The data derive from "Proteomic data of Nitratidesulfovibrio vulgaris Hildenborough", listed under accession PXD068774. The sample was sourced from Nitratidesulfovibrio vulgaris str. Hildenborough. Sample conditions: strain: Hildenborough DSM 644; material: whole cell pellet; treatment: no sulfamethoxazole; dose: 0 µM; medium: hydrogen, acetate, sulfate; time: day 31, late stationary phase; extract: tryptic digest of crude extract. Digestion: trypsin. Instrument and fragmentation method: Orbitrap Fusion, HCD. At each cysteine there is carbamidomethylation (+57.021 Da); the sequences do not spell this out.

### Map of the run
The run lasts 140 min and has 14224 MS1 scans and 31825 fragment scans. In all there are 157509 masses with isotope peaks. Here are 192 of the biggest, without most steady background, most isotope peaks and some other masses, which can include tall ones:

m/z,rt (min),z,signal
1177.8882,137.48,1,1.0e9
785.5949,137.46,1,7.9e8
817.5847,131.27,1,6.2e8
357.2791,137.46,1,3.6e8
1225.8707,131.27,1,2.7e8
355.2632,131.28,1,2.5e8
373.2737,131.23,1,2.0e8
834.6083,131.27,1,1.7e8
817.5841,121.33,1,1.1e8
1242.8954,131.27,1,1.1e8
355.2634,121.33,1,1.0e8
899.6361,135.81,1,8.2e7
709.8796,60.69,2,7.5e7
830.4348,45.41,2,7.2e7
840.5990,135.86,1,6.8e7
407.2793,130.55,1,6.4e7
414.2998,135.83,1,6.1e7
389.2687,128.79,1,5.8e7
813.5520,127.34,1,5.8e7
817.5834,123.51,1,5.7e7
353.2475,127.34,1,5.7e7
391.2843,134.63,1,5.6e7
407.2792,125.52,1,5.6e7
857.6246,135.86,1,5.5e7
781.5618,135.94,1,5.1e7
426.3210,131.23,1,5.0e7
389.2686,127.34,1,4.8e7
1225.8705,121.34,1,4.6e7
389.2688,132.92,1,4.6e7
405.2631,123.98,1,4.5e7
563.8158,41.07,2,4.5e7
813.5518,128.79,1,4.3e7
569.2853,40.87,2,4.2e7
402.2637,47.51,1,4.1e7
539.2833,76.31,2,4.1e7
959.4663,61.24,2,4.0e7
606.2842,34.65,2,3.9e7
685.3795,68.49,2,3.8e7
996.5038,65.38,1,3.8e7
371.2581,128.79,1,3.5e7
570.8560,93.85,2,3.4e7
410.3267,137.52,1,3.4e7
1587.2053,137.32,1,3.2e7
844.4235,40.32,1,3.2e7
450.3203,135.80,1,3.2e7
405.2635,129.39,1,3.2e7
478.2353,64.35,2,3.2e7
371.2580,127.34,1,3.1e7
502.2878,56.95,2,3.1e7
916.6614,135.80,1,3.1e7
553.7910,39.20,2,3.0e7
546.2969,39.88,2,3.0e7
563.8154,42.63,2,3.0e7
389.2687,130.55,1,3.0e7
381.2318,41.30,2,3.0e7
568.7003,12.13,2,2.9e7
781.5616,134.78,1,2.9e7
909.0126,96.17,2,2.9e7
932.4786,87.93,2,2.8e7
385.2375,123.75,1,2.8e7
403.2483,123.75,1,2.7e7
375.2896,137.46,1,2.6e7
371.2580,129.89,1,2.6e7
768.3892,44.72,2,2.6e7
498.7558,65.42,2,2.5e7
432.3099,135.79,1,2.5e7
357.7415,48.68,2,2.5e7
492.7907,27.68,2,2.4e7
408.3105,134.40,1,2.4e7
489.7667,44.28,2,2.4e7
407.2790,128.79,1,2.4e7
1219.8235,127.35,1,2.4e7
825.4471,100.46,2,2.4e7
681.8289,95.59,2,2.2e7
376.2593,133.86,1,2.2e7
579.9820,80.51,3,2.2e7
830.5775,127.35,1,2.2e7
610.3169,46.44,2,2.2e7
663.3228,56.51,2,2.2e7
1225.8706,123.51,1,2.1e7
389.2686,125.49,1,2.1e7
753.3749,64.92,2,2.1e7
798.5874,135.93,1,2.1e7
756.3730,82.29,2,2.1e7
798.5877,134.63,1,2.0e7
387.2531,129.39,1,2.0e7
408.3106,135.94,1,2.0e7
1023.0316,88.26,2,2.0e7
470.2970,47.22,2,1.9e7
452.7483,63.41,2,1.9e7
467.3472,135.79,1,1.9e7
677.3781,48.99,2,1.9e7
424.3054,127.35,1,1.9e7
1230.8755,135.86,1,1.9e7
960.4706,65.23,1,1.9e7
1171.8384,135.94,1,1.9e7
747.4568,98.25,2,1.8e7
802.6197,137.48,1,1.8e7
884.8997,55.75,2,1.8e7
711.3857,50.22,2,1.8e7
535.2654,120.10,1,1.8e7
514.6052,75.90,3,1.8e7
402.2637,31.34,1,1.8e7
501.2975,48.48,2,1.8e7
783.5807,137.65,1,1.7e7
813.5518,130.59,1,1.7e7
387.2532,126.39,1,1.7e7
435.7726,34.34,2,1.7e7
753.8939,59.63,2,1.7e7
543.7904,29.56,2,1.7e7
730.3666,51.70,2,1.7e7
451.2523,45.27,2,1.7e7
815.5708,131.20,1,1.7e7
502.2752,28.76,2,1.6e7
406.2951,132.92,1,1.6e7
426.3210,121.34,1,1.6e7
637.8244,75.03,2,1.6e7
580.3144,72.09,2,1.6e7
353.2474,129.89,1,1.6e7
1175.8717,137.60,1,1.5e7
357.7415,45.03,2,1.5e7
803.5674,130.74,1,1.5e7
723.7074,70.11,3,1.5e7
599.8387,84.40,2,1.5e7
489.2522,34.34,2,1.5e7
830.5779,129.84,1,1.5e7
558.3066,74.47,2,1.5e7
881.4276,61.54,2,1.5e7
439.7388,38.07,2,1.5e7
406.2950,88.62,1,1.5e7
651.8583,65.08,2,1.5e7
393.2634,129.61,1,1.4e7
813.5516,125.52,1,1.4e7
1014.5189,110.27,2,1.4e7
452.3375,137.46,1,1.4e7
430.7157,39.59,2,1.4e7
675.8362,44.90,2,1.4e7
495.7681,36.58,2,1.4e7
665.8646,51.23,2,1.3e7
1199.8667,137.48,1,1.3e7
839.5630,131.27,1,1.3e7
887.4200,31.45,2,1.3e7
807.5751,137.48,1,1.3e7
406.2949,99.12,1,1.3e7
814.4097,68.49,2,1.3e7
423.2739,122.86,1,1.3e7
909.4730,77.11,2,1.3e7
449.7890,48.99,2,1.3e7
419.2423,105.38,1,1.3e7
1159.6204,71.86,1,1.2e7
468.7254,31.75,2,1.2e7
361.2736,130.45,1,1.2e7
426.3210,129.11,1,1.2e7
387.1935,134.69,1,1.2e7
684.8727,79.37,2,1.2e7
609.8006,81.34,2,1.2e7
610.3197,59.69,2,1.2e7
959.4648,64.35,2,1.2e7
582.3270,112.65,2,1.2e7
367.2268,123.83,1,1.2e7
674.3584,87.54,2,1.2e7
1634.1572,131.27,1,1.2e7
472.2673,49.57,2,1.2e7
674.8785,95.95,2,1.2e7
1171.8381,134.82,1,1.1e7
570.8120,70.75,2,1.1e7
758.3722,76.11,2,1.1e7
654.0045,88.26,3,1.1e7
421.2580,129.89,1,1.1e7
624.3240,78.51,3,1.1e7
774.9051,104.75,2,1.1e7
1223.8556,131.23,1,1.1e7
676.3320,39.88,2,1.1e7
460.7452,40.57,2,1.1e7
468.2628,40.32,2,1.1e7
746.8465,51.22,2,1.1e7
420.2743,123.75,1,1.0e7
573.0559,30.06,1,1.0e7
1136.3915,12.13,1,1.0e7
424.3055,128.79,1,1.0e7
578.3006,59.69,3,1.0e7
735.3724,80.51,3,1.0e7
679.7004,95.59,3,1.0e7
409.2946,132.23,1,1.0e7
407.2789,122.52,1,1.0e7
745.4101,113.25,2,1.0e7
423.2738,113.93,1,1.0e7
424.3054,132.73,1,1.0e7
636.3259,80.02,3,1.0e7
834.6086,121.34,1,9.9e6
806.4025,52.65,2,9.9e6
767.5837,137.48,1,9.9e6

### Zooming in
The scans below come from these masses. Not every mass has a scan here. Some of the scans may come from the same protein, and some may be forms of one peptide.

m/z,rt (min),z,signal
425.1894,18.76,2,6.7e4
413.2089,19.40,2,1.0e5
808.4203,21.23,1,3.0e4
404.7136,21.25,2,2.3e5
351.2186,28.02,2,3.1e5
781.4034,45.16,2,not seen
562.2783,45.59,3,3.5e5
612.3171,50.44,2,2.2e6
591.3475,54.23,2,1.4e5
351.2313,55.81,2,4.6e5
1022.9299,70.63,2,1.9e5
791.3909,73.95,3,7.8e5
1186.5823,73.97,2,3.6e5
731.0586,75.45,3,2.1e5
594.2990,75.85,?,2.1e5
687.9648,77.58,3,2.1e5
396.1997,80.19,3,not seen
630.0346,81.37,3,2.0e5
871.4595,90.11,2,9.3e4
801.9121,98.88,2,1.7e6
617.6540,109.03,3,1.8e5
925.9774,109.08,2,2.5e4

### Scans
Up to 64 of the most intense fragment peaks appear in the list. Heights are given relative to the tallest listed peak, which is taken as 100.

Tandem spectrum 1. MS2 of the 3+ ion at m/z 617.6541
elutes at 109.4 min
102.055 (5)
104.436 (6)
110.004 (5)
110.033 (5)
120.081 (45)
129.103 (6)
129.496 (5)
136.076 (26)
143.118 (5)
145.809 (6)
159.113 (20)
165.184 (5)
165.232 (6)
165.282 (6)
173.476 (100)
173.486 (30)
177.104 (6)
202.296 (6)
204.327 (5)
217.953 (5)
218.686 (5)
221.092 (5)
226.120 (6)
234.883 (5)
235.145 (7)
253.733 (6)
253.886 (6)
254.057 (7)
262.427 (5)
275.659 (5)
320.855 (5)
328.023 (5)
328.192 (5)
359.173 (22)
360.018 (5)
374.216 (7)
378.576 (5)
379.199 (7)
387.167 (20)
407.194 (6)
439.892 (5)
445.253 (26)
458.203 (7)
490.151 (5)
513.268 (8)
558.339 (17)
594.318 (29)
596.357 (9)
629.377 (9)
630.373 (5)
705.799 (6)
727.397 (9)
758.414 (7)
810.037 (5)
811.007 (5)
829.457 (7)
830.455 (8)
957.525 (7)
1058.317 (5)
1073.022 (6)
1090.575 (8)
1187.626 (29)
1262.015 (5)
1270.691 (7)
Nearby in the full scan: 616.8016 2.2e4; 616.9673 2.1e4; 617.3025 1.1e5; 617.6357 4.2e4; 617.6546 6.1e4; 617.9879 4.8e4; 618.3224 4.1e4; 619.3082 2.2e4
Proposed sequence: VSGYVGTPSYLMHLAQK
Reliability: 0.90
Source protein: Phenylacetate-coenzyme A ligase, putative (DVU_3253, Q726B2)
Fragment matches: y1-H2O = 129.103, imm(Y) = 136.076, a2 = 159.113, b3-H2O = 226.120, a4 = 379.199, b4 = 407.194, y10(2+) = 594.318, y5 = 596.357, y6 = 727.397, y9 = 1090.575, y10 = 1187.626

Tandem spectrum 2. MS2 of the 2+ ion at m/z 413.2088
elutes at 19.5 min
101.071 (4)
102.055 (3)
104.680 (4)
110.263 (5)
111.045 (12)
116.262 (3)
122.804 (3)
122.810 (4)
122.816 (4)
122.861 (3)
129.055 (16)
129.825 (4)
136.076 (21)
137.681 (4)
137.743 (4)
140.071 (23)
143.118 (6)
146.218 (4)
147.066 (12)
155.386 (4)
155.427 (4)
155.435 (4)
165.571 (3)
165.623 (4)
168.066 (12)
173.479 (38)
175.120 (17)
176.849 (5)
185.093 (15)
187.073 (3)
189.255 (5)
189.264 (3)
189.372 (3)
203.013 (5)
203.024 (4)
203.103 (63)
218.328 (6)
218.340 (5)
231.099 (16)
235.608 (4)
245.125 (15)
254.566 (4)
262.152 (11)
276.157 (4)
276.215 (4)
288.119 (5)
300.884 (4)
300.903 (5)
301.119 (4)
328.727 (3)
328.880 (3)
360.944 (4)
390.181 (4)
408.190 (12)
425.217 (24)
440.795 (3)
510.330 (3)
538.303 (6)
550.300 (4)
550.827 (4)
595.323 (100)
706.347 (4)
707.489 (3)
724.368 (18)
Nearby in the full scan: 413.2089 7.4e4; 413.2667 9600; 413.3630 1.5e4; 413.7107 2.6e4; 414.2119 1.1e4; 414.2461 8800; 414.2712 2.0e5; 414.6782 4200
Proposed sequence: TEGIYSR
Reliability: 0.99
Source protein: Phenylacetate-coenzyme A ligase, putative (DVU_3253, Q726B2)
Fragment matches: imm(E) = 102.055, imm(Y) = 136.076, y1 = 175.120, EG internal = 187.073, a2 = 203.103, b2 = 231.099, y2-NH3 = 245.125, y2 = 262.152, b3 = 288.119, y3-NH3 = 408.190, y3 = 425.217, y4 = 538.303, y5 = 595.323, y6 = 724.368

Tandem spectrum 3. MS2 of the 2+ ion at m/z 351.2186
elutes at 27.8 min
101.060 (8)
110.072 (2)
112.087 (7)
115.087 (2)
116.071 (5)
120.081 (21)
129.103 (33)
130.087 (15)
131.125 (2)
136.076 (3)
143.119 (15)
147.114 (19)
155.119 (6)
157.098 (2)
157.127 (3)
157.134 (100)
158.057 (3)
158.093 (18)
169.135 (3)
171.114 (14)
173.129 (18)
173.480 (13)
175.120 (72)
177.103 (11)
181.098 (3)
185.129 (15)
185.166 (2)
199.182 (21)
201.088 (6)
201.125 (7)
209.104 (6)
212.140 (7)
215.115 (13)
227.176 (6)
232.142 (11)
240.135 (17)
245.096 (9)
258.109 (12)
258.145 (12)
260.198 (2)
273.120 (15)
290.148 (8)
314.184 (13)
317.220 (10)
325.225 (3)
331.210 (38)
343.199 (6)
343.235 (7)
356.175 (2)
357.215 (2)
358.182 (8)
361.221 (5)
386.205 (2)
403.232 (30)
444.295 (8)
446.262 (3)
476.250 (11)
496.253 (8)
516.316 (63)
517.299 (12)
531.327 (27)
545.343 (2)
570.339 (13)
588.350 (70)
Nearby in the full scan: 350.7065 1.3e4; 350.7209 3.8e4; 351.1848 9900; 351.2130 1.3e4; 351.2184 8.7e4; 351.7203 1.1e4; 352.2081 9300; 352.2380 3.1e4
Proposed sequence: LGSIVGR
Reliability: 0.75
Lower-ranked matches: IGSLVGR (0.20)
The I/L forms fit the peaks equally well.
Source protein: Phenylacetate-coenzyme A ligase, putative (DVU_3253, Q726B2)
Fragment matches under the best match: imm(R-NH3) = 112.087, a2 = 143.119, y1-NH3 = 158.093, b2 = 171.114, y1 = 175.120, y2-NH3 = 215.115, y2 = 232.142, b3-H2O = 240.135, b3 = 258.145, y3-NH3 = 314.184, y3 = 331.210, GSIV internal = 357.215, y4 = 444.295, y5 = 531.327, y6-H2O = 570.339, y6 = 588.350

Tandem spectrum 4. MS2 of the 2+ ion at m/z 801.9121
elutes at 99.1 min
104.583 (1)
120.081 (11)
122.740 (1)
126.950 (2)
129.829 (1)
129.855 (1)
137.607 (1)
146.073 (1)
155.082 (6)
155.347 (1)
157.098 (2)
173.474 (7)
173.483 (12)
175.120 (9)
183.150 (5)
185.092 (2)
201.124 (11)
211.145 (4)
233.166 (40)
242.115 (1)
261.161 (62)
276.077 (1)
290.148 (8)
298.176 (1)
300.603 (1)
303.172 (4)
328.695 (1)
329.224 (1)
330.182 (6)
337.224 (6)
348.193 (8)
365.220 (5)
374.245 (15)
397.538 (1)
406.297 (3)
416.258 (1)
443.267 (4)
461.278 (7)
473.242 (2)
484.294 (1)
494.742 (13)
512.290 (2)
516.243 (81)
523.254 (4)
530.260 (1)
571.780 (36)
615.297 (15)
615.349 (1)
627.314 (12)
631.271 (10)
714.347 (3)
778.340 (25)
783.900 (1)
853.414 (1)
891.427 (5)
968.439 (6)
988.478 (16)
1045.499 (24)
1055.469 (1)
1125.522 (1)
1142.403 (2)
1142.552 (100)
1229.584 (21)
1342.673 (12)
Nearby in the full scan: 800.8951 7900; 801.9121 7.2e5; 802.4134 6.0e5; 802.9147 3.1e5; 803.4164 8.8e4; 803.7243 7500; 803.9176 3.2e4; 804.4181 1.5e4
Proposed sequence: IFLSPGPIFDPEDR
Reliability: 0.99
Source protein: Phenylacetate-coenzyme A ligase, putative (DVU_3253, Q726B2)
Fragment matches: imm(F) = 120.081, PG internal = 155.082, SP-CO internal = 157.098, y1 = 175.120, PI-CO internal = 183.150, SP internal = 185.092, LS internal = 201.124, PI internal = 211.145, a2 = 233.166, SPG internal = 242.115, b2 = 261.161, y2 = 290.148, LSP internal = 298.176, FLS-H2O internal = 330.182, FLS internal = 348.193, PGPI internal = 365.220, b3 = 374.245, b4-H2O = 443.267, b4 = 461.278, PIFD internal = 473.242, y8(2+) = 494.742, PGPIF internal = 512.290, y4 = 516.243, y9(2+) = 523.254, y10(2+) = 571.780, y11(2+) = 615.297, b6 = 615.349, PGPIFD internal = 627.314, y5 = 631.271, y6 = 778.340, y7 = 891.427, y8 = 988.478, y9 = 1045.499, y10-NH3 = 1125.522, y10 = 1142.552, y11 = 1229.584, y12 = 1342.673

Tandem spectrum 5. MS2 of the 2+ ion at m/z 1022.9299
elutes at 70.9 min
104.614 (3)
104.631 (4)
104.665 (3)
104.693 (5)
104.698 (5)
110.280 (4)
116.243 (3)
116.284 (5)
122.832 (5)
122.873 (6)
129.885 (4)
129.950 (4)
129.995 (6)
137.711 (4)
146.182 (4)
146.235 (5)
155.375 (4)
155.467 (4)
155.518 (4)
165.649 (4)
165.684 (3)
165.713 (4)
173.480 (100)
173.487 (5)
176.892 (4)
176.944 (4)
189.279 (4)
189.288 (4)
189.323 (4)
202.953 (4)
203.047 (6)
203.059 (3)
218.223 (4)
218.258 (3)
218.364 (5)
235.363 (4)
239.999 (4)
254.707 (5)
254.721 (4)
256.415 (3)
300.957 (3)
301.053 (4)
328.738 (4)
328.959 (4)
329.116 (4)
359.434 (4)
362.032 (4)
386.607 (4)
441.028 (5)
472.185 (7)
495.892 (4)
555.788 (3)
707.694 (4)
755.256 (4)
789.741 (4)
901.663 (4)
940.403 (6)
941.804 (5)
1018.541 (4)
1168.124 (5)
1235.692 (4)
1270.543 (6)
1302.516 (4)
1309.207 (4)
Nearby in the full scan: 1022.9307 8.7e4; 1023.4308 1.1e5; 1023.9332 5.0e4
Proposed sequence: (pyro)-QGYGTADVGCIGYECFHK
Reliability: 0.60
Source protein: Phenylacetate-coenzyme A ligase, putative (DVU_3253, Q726B2), if the peptide is right
Fragment matches: b5-H2O = 472.185, y7 = 940.403, y10 = 1270.543

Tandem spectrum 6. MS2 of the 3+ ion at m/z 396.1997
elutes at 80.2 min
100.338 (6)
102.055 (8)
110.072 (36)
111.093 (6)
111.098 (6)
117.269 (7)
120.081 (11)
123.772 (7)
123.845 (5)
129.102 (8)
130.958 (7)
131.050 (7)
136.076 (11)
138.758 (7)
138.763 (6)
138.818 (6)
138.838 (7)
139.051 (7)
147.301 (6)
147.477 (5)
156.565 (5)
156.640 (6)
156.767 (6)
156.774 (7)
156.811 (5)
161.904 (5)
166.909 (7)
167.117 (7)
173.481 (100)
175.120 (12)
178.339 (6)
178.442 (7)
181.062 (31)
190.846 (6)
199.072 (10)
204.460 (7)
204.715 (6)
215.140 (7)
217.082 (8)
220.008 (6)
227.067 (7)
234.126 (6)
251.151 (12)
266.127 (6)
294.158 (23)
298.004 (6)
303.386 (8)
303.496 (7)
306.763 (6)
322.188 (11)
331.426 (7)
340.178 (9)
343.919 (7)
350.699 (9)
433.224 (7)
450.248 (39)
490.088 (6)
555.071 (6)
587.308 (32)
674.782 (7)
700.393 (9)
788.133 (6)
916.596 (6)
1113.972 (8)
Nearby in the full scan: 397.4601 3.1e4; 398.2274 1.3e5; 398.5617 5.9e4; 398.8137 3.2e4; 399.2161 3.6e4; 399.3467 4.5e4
Proposed sequence: EDELLHQFR
Reliability: 0.99
Source protein: Phenylacetate-coenzyme A ligase, putative (DVU_3253, Q726B2)
Fragment matches: a1 = 102.055, imm(H) = 110.072, imm(F) = 120.081, y1 = 175.120, a2 = 217.082, b2-H2O = 227.067, y4(2+) = 294.158, y2 = 322.188, y5(2+) = 350.699, y3-NH3 = 433.224, y3 = 450.248, y4 = 587.308, y5 = 700.393

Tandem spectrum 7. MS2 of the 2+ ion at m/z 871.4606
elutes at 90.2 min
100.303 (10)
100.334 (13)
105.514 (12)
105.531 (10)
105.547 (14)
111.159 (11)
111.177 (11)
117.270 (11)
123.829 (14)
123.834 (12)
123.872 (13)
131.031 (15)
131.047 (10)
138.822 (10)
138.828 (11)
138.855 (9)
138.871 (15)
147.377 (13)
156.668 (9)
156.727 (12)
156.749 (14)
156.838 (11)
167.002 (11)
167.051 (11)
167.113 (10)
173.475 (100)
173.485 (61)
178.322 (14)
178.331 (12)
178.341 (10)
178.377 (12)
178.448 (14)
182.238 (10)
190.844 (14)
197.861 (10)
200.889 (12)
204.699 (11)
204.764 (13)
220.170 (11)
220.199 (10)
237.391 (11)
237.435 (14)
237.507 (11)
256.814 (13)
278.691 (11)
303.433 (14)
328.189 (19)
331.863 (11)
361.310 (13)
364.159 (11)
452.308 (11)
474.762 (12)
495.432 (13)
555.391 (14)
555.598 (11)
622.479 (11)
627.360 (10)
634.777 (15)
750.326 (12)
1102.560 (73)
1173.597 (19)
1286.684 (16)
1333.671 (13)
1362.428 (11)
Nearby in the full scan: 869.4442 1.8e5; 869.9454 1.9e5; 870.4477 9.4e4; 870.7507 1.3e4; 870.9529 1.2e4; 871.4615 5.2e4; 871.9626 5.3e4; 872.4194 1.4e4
Proposed sequence: VLDLGAAPGSWSLGAAEK
Reliability: 0.60
Source protein: Ribosomal RNA large subunit methyltransferase E (rlmE, Q729T9), if the peptide is right
Fragment matches: b3 = 328.189, y11 = 1102.560, y12 = 1173.597

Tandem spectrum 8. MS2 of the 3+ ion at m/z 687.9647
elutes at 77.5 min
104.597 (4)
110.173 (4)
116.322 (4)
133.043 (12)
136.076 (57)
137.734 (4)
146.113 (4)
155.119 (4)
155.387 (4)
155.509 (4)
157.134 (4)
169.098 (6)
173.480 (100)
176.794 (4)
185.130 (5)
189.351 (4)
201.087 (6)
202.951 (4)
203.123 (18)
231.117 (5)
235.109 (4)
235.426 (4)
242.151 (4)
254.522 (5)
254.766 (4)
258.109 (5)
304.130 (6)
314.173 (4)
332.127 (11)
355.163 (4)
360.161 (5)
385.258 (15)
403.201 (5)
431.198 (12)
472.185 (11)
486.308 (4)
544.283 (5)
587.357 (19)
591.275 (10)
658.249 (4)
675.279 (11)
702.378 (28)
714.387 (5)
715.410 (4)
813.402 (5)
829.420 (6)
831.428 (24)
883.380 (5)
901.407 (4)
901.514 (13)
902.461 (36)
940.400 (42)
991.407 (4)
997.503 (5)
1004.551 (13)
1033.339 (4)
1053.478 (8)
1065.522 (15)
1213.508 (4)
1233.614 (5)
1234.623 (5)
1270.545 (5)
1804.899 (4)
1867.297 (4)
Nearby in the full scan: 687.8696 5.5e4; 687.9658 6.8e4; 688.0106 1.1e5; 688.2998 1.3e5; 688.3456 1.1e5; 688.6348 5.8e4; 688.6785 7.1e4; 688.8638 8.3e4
Proposed sequence: QGYGTADVGCIGYECFHK
Reliability: 0.90
Source protein: Phenylacetate-coenzyme A ligase, putative (DVU_3253, Q726B2)
Fragment matches: imm(C(cam)) = 133.043, imm(Y) = 136.076, b3-NH3 = 332.127, y4 = 591.275, b7-H2O = 675.279, y6 = 883.380, y7 = 940.400, b10-H2O = 991.407, y8 = 1053.478, y9 = 1213.508, y10 = 1270.545
Looks chimeric with: VMEALVADPAYAEDTTPLR [z=3] - b2 = 231.117, b3 = 360.161, y3 = 385.258, b4 = 431.198, y4 = 486.308, b5 = 544.283, y5 = 587.357, y6 = 702.378, b7 = 714.387, b8 = 829.420, y7 = 831.428, y8 = 902.461, b10 = 997.503, y9 = 1065.522, y11 = 1233.614

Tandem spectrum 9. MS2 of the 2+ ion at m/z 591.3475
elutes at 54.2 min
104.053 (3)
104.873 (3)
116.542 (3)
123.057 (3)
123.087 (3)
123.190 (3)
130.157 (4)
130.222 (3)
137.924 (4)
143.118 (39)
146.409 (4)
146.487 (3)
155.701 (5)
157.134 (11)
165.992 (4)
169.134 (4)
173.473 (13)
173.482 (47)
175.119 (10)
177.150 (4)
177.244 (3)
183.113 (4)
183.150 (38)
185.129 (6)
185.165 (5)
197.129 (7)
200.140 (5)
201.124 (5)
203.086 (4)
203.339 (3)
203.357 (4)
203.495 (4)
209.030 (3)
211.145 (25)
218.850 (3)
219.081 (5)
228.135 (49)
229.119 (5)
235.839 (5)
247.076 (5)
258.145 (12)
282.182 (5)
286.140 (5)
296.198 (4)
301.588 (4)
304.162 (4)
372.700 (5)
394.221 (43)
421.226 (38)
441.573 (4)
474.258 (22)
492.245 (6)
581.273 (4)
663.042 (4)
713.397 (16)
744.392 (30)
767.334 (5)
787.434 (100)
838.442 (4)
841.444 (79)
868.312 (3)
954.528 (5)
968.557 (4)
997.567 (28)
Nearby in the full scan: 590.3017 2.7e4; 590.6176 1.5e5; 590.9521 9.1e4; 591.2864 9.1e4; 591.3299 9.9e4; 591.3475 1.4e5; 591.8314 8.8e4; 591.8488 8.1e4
Proposed sequence: AIPIPVVTTDR
Reliability: 0.95
Source protein: Methyl-accepting chemotaxis protein (DVU_0700, Q72E79)
Fragment matches: a2 = 157.134, y1 = 175.119, b2 = 185.129, b3 = 282.182, PVV internal = 296.198, y7(2+) = 394.221, y4 = 492.245, y7 = 787.434, y9 = 997.567

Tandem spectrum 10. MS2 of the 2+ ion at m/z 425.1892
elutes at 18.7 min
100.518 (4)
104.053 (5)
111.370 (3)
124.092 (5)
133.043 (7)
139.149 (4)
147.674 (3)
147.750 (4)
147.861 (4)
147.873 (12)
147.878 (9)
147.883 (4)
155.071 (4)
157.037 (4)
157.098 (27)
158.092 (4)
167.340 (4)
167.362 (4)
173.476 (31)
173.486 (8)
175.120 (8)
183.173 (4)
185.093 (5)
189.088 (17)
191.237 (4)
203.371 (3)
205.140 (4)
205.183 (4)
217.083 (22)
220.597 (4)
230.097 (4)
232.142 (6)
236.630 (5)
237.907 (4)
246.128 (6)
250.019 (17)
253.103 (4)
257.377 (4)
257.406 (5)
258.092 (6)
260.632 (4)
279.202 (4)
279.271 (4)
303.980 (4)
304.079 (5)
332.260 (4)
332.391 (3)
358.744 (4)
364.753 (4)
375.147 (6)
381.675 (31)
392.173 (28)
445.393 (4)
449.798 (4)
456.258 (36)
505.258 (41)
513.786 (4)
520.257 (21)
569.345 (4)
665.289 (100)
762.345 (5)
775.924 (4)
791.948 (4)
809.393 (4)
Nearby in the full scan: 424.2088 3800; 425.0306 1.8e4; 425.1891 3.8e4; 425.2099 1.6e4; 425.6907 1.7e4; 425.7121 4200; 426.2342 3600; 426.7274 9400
Proposed sequence: SPCLCGR
Reliability: 0.99
Source protein: Phenylacetate-coenzyme A ligase, putative (DVU_3253, Q726B2)
Fragment matches: imm(C(cam)) = 133.043, a2 = 157.098, y1-NH3 = 158.092, y1 = 175.120, b2 = 185.093, PC-CO internal = 230.097, y2 = 232.142, PC internal = 258.092, y3-NH3 = 375.147, y6(2+) = 381.675, y3 = 392.173, y4 = 505.258, y5 = 665.289, y6 = 762.345

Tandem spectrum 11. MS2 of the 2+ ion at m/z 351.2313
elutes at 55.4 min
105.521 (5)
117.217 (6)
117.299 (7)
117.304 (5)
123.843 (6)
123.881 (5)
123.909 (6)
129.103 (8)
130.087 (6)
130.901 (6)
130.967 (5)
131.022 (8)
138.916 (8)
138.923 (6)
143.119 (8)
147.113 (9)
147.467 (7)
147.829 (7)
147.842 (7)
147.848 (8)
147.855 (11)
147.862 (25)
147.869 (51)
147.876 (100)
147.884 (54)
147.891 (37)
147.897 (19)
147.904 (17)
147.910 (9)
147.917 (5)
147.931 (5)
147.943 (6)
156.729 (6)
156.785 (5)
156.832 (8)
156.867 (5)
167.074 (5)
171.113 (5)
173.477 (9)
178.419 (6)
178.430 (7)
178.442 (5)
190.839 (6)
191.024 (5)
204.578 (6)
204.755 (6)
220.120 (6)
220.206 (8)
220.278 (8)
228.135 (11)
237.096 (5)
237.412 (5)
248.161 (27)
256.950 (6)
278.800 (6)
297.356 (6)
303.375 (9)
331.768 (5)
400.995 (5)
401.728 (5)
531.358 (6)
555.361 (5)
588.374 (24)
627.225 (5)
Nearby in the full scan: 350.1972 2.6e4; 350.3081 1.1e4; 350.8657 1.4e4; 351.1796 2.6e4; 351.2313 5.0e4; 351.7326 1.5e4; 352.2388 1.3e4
Proposed sequence: LGGLLTK
Reliability: 0.90
Source protein: Phenylacetate-coenzyme A ligase, putative (DVU_3253, Q726B2)
Fragment matches: y1-H2O = 129.103, y1-NH3 = 130.087, a2 = 143.119, y1 = 147.113, b2 = 171.113, b3 = 228.135, y2 = 248.161, y6 = 588.374

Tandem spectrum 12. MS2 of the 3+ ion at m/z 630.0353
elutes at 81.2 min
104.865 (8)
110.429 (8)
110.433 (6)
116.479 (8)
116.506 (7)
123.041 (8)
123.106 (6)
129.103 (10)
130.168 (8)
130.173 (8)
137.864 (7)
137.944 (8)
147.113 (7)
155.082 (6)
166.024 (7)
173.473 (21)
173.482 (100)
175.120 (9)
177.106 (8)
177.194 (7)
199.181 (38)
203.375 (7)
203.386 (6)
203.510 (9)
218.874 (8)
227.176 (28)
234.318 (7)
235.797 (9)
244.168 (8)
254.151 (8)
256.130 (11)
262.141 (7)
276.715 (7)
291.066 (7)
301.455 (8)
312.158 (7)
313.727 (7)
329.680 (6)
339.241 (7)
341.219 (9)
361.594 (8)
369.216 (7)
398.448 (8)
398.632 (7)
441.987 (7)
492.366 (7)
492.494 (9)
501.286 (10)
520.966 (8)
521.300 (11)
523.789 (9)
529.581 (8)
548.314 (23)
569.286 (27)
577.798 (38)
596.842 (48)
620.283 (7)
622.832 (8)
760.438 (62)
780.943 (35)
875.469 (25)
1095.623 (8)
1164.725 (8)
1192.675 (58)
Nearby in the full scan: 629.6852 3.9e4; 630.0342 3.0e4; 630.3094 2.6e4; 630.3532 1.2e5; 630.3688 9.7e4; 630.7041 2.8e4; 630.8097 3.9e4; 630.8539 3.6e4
Proposed sequence: ILTPGTLPPQIRPIEDK
Reliability: 0.90
Source protein: Phenylacetate-coenzyme A ligase, putative (DVU_3253, Q726B2)
Fragment matches: y1-H2O = 129.103, y1 = 147.113, a2 = 199.181, b2 = 227.176, TPG internal = 256.130, y2 = 262.141, LTPG internal = 369.216, y14(3+) = 520.966, y14(3+) 13C = 521.300, y9(2+) = 548.314, y10(2+) = 596.842, y14(2+) = 780.943, y9 = 1095.623, y10 = 1192.675

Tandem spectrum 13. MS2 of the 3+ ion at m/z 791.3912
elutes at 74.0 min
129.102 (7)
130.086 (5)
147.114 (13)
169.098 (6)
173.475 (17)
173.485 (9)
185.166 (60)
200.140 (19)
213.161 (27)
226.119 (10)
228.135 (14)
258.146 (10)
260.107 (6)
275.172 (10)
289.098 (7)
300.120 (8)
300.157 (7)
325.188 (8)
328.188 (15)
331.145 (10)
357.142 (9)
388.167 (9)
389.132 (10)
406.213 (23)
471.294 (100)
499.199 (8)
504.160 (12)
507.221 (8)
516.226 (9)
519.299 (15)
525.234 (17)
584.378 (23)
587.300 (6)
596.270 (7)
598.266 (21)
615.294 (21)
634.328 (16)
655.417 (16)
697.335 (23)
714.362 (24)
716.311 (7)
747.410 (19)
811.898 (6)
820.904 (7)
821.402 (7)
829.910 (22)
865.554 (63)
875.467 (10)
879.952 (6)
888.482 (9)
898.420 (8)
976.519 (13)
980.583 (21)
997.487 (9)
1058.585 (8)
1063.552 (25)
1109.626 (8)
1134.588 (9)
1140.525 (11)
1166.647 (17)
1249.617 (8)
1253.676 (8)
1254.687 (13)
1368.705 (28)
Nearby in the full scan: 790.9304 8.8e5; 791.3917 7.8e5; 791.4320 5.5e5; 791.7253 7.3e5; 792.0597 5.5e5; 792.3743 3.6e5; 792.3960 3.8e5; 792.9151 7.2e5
Proposed sequence: NLGCAVVPAGPSDASTQLDIMQK
Reliability: 0.99
Source protein: Phenylacetate-coenzyme A ligase, putative (DVU_3253, Q726B2)
Fragment matches: y1-H2O = 129.102, y1-NH3 = 130.086, y1 = 147.114, a2 = 200.140, PAG internal = 226.119, b2 = 228.135, y2-NH3 = 258.146, y2 = 275.172, GCA internal = 289.098, PSD internal = 300.120, VPAG internal = 325.188, LGC internal = 331.145, GPSD internal = 357.142, GCAV internal = 388.167, y3 = 406.213, b5-NH3 = 499.199, b5 = 516.226, y4 = 519.299, PAGPSD internal = 525.234, a6 = 587.300, b6-NH3 = 598.266, b6 = 615.294, y5 = 634.328, b7-NH3 = 697.335, b7 = 714.362, y6 = 747.410, y16-H2O(2+) = 820.904, y16-NH3(2+) = 821.402, y16(2+) = 829.910, y7 = 875.467, y8 = 976.519, y9 = 1063.552, y10 = 1134.588, y11 = 1249.617

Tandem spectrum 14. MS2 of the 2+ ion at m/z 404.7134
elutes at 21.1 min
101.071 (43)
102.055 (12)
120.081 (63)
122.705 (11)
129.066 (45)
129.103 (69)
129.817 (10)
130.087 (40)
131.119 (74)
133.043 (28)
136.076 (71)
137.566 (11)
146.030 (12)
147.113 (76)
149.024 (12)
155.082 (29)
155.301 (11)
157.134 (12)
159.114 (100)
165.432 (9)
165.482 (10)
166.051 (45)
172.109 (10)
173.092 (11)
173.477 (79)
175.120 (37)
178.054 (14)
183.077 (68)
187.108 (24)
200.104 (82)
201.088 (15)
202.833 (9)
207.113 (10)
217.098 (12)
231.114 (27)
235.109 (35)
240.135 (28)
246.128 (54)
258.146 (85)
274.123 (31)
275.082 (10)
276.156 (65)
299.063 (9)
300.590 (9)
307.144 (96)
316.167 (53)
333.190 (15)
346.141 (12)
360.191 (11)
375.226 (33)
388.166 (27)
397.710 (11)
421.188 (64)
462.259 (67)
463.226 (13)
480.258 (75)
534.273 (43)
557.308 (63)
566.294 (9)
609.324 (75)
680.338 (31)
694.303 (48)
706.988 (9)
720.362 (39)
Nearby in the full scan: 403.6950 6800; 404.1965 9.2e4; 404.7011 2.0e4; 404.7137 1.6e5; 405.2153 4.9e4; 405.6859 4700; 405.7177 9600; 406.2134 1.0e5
Proposed sequence: AQFSVEK
Reliability: 0.98
Source protein: Phenylacetate-coenzyme A ligase, putative (DVU_3253, Q726B2)
Fragment matches: imm(Q) = 101.071, imm(E) = 102.055, imm(F) = 120.081, y1-H2O = 129.103, y1-NH3 = 130.087, y1 = 147.113, a2 = 172.109, b2-NH3 = 183.077, b2 = 200.104, y2-H2O = 258.146, y2 = 276.156, y6-H2O(2+) = 360.191, y3 = 375.226, y4 = 462.259, y5 = 609.324, y6-NH3 = 720.362

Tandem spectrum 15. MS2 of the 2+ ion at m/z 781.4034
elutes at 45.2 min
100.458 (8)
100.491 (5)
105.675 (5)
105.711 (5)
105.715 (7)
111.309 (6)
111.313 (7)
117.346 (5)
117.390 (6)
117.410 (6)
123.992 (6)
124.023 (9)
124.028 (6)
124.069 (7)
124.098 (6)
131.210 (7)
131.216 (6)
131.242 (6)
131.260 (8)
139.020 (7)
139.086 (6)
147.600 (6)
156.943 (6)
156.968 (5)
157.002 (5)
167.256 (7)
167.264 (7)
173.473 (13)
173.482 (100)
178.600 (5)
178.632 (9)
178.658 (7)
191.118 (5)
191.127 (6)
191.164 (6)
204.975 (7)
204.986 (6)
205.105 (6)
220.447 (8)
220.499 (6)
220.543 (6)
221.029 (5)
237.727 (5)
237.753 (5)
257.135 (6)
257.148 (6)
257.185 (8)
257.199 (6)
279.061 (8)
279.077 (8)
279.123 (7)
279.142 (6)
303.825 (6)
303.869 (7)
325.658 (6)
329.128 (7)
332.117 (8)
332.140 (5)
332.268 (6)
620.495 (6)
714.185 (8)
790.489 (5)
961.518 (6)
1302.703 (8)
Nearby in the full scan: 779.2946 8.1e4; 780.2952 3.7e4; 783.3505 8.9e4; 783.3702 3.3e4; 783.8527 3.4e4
Proposed sequence: no reliable match

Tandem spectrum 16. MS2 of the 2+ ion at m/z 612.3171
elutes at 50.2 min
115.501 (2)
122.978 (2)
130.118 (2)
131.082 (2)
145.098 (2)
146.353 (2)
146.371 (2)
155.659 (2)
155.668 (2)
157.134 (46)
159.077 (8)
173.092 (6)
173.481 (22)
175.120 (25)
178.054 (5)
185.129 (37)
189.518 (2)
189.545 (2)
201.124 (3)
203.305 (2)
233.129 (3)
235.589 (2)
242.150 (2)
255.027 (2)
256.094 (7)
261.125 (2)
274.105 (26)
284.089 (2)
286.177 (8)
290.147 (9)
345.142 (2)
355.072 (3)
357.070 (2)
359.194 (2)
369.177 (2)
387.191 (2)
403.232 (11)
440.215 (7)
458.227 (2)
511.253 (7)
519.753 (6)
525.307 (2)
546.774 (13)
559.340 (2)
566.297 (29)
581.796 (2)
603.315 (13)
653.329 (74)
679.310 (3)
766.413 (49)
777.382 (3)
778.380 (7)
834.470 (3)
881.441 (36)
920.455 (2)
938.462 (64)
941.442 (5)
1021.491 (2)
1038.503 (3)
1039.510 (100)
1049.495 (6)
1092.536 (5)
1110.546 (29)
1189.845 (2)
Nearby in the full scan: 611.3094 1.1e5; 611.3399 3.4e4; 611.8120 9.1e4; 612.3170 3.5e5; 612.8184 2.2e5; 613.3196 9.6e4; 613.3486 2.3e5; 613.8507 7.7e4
Proposed sequence: LATGDLSYIDR
Reliability: 0.99
Source protein: Phenylacetate-coenzyme A ligase, putative (DVU_3253, Q726B2)
Fragment matches: TG-CO internal = 131.082, AT-CO internal = 145.098, a2 = 157.134, TG internal = 159.077, AT internal = 173.092, y1 = 175.120, b2 = 185.129, LS internal = 201.124, TGD-H2O internal = 256.094, TGD internal = 274.105, b3 = 286.177, y2 = 290.147, ATGD internal = 345.142, TGDL internal = 387.191, y3 = 403.232, b5-H2O = 440.215, b5 = 458.227, y9-H2O(2+) = 511.253, y10-H2O(2+) = 546.774, y4 = 566.297, precursor-H2O(2+) = 603.315, y5 = 653.329, y6 = 766.413, y7 = 881.441, y8-H2O = 920.455, y8 = 938.462, y9-H2O = 1021.491, y9 = 1039.510, y10-H2O = 1092.536, y10 = 1110.546

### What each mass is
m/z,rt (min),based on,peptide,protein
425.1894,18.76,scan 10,SPCLCGR,"Phenylacetate-coenzyme A ligase, putative (Q726B2)"
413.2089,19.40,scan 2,TEGIYSR,"Phenylacetate-coenzyme A ligase, putative (Q726B2)"
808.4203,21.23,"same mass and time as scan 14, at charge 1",AQFSVEK,"Phenylacetate-coenzyme A ligase, putative (Q726B2)"
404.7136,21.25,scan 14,AQFSVEK,"Phenylacetate-coenzyme A ligase, putative (Q726B2)"
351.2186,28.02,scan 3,LGSIVGR (I or L uncertain),"Phenylacetate-coenzyme A ligase, putative (Q726B2)"
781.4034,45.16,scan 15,no label,-
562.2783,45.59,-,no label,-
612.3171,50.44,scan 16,LATGDLSYIDR,"Phenylacetate-coenzyme A ligase, putative (Q726B2)"
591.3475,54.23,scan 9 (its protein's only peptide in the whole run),AIPIPVVTTDR,Methyl-accepting chemotaxis protein (Q72E79) (rests on one peptide)
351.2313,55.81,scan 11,LGGLLTK,"Phenylacetate-coenzyme A ligase, putative (Q726B2)"
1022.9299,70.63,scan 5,(pyro)-QGYGTADVGCIGYECFHK (uncertain),"Phenylacetate-coenzyme A ligase, putative (Q726B2), if the peptide is right"
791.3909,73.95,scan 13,NLGCAVVPAGPSDASTQLDIMQK,"Phenylacetate-coenzyme A ligase, putative (Q726B2)"
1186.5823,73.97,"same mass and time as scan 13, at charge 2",NLGCAVVPAGPSDASTQLDIMQK,"Phenylacetate-coenzyme A ligase, putative (Q726B2)"
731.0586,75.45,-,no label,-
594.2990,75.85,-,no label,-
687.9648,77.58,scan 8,QGYGTADVGCIGYECFHK,"Phenylacetate-coenzyme A ligase, putative (Q726B2)"
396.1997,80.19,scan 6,EDELLHQFR,"Phenylacetate-coenzyme A ligase, putative (Q726B2)"
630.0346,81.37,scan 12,ILTPGTLPPQIRPIEDK,"Phenylacetate-coenzyme A ligase, putative (Q726B2)"
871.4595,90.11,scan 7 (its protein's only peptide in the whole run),VLDLGAAPGSWSLGAAEK (uncertain),"rlmE, if the peptide is right (rests on one peptide)"
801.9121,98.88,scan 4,IFLSPGPIFDPEDR,"Phenylacetate-coenzyme A ligase, putative (Q726B2)"
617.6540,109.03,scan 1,VSGYVGTPSYLMHLAQK,"Phenylacetate-coenzyme A ligase, putative (Q726B2)"
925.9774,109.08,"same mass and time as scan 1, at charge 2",VSGYVGTPSYLMHLAQK,"Phenylacetate-coenzyme A ligase, putative (Q726B2)"

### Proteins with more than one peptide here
- Scans 1, 2, 3, 4, 6, 8, 10, 11, 12, 13, 14 and 16: 12 peptides of Phenylacetate-coenzyme A ligase, putative (DVU_3253, Q726B2). These scans cover residues 7-13, 51-57, 85-91, 99-112, 155-177, 180-196, 238-255, 299-316, 321-327, 382-390 and 401-417 of its 421 residues. Scan 5 may belong here too.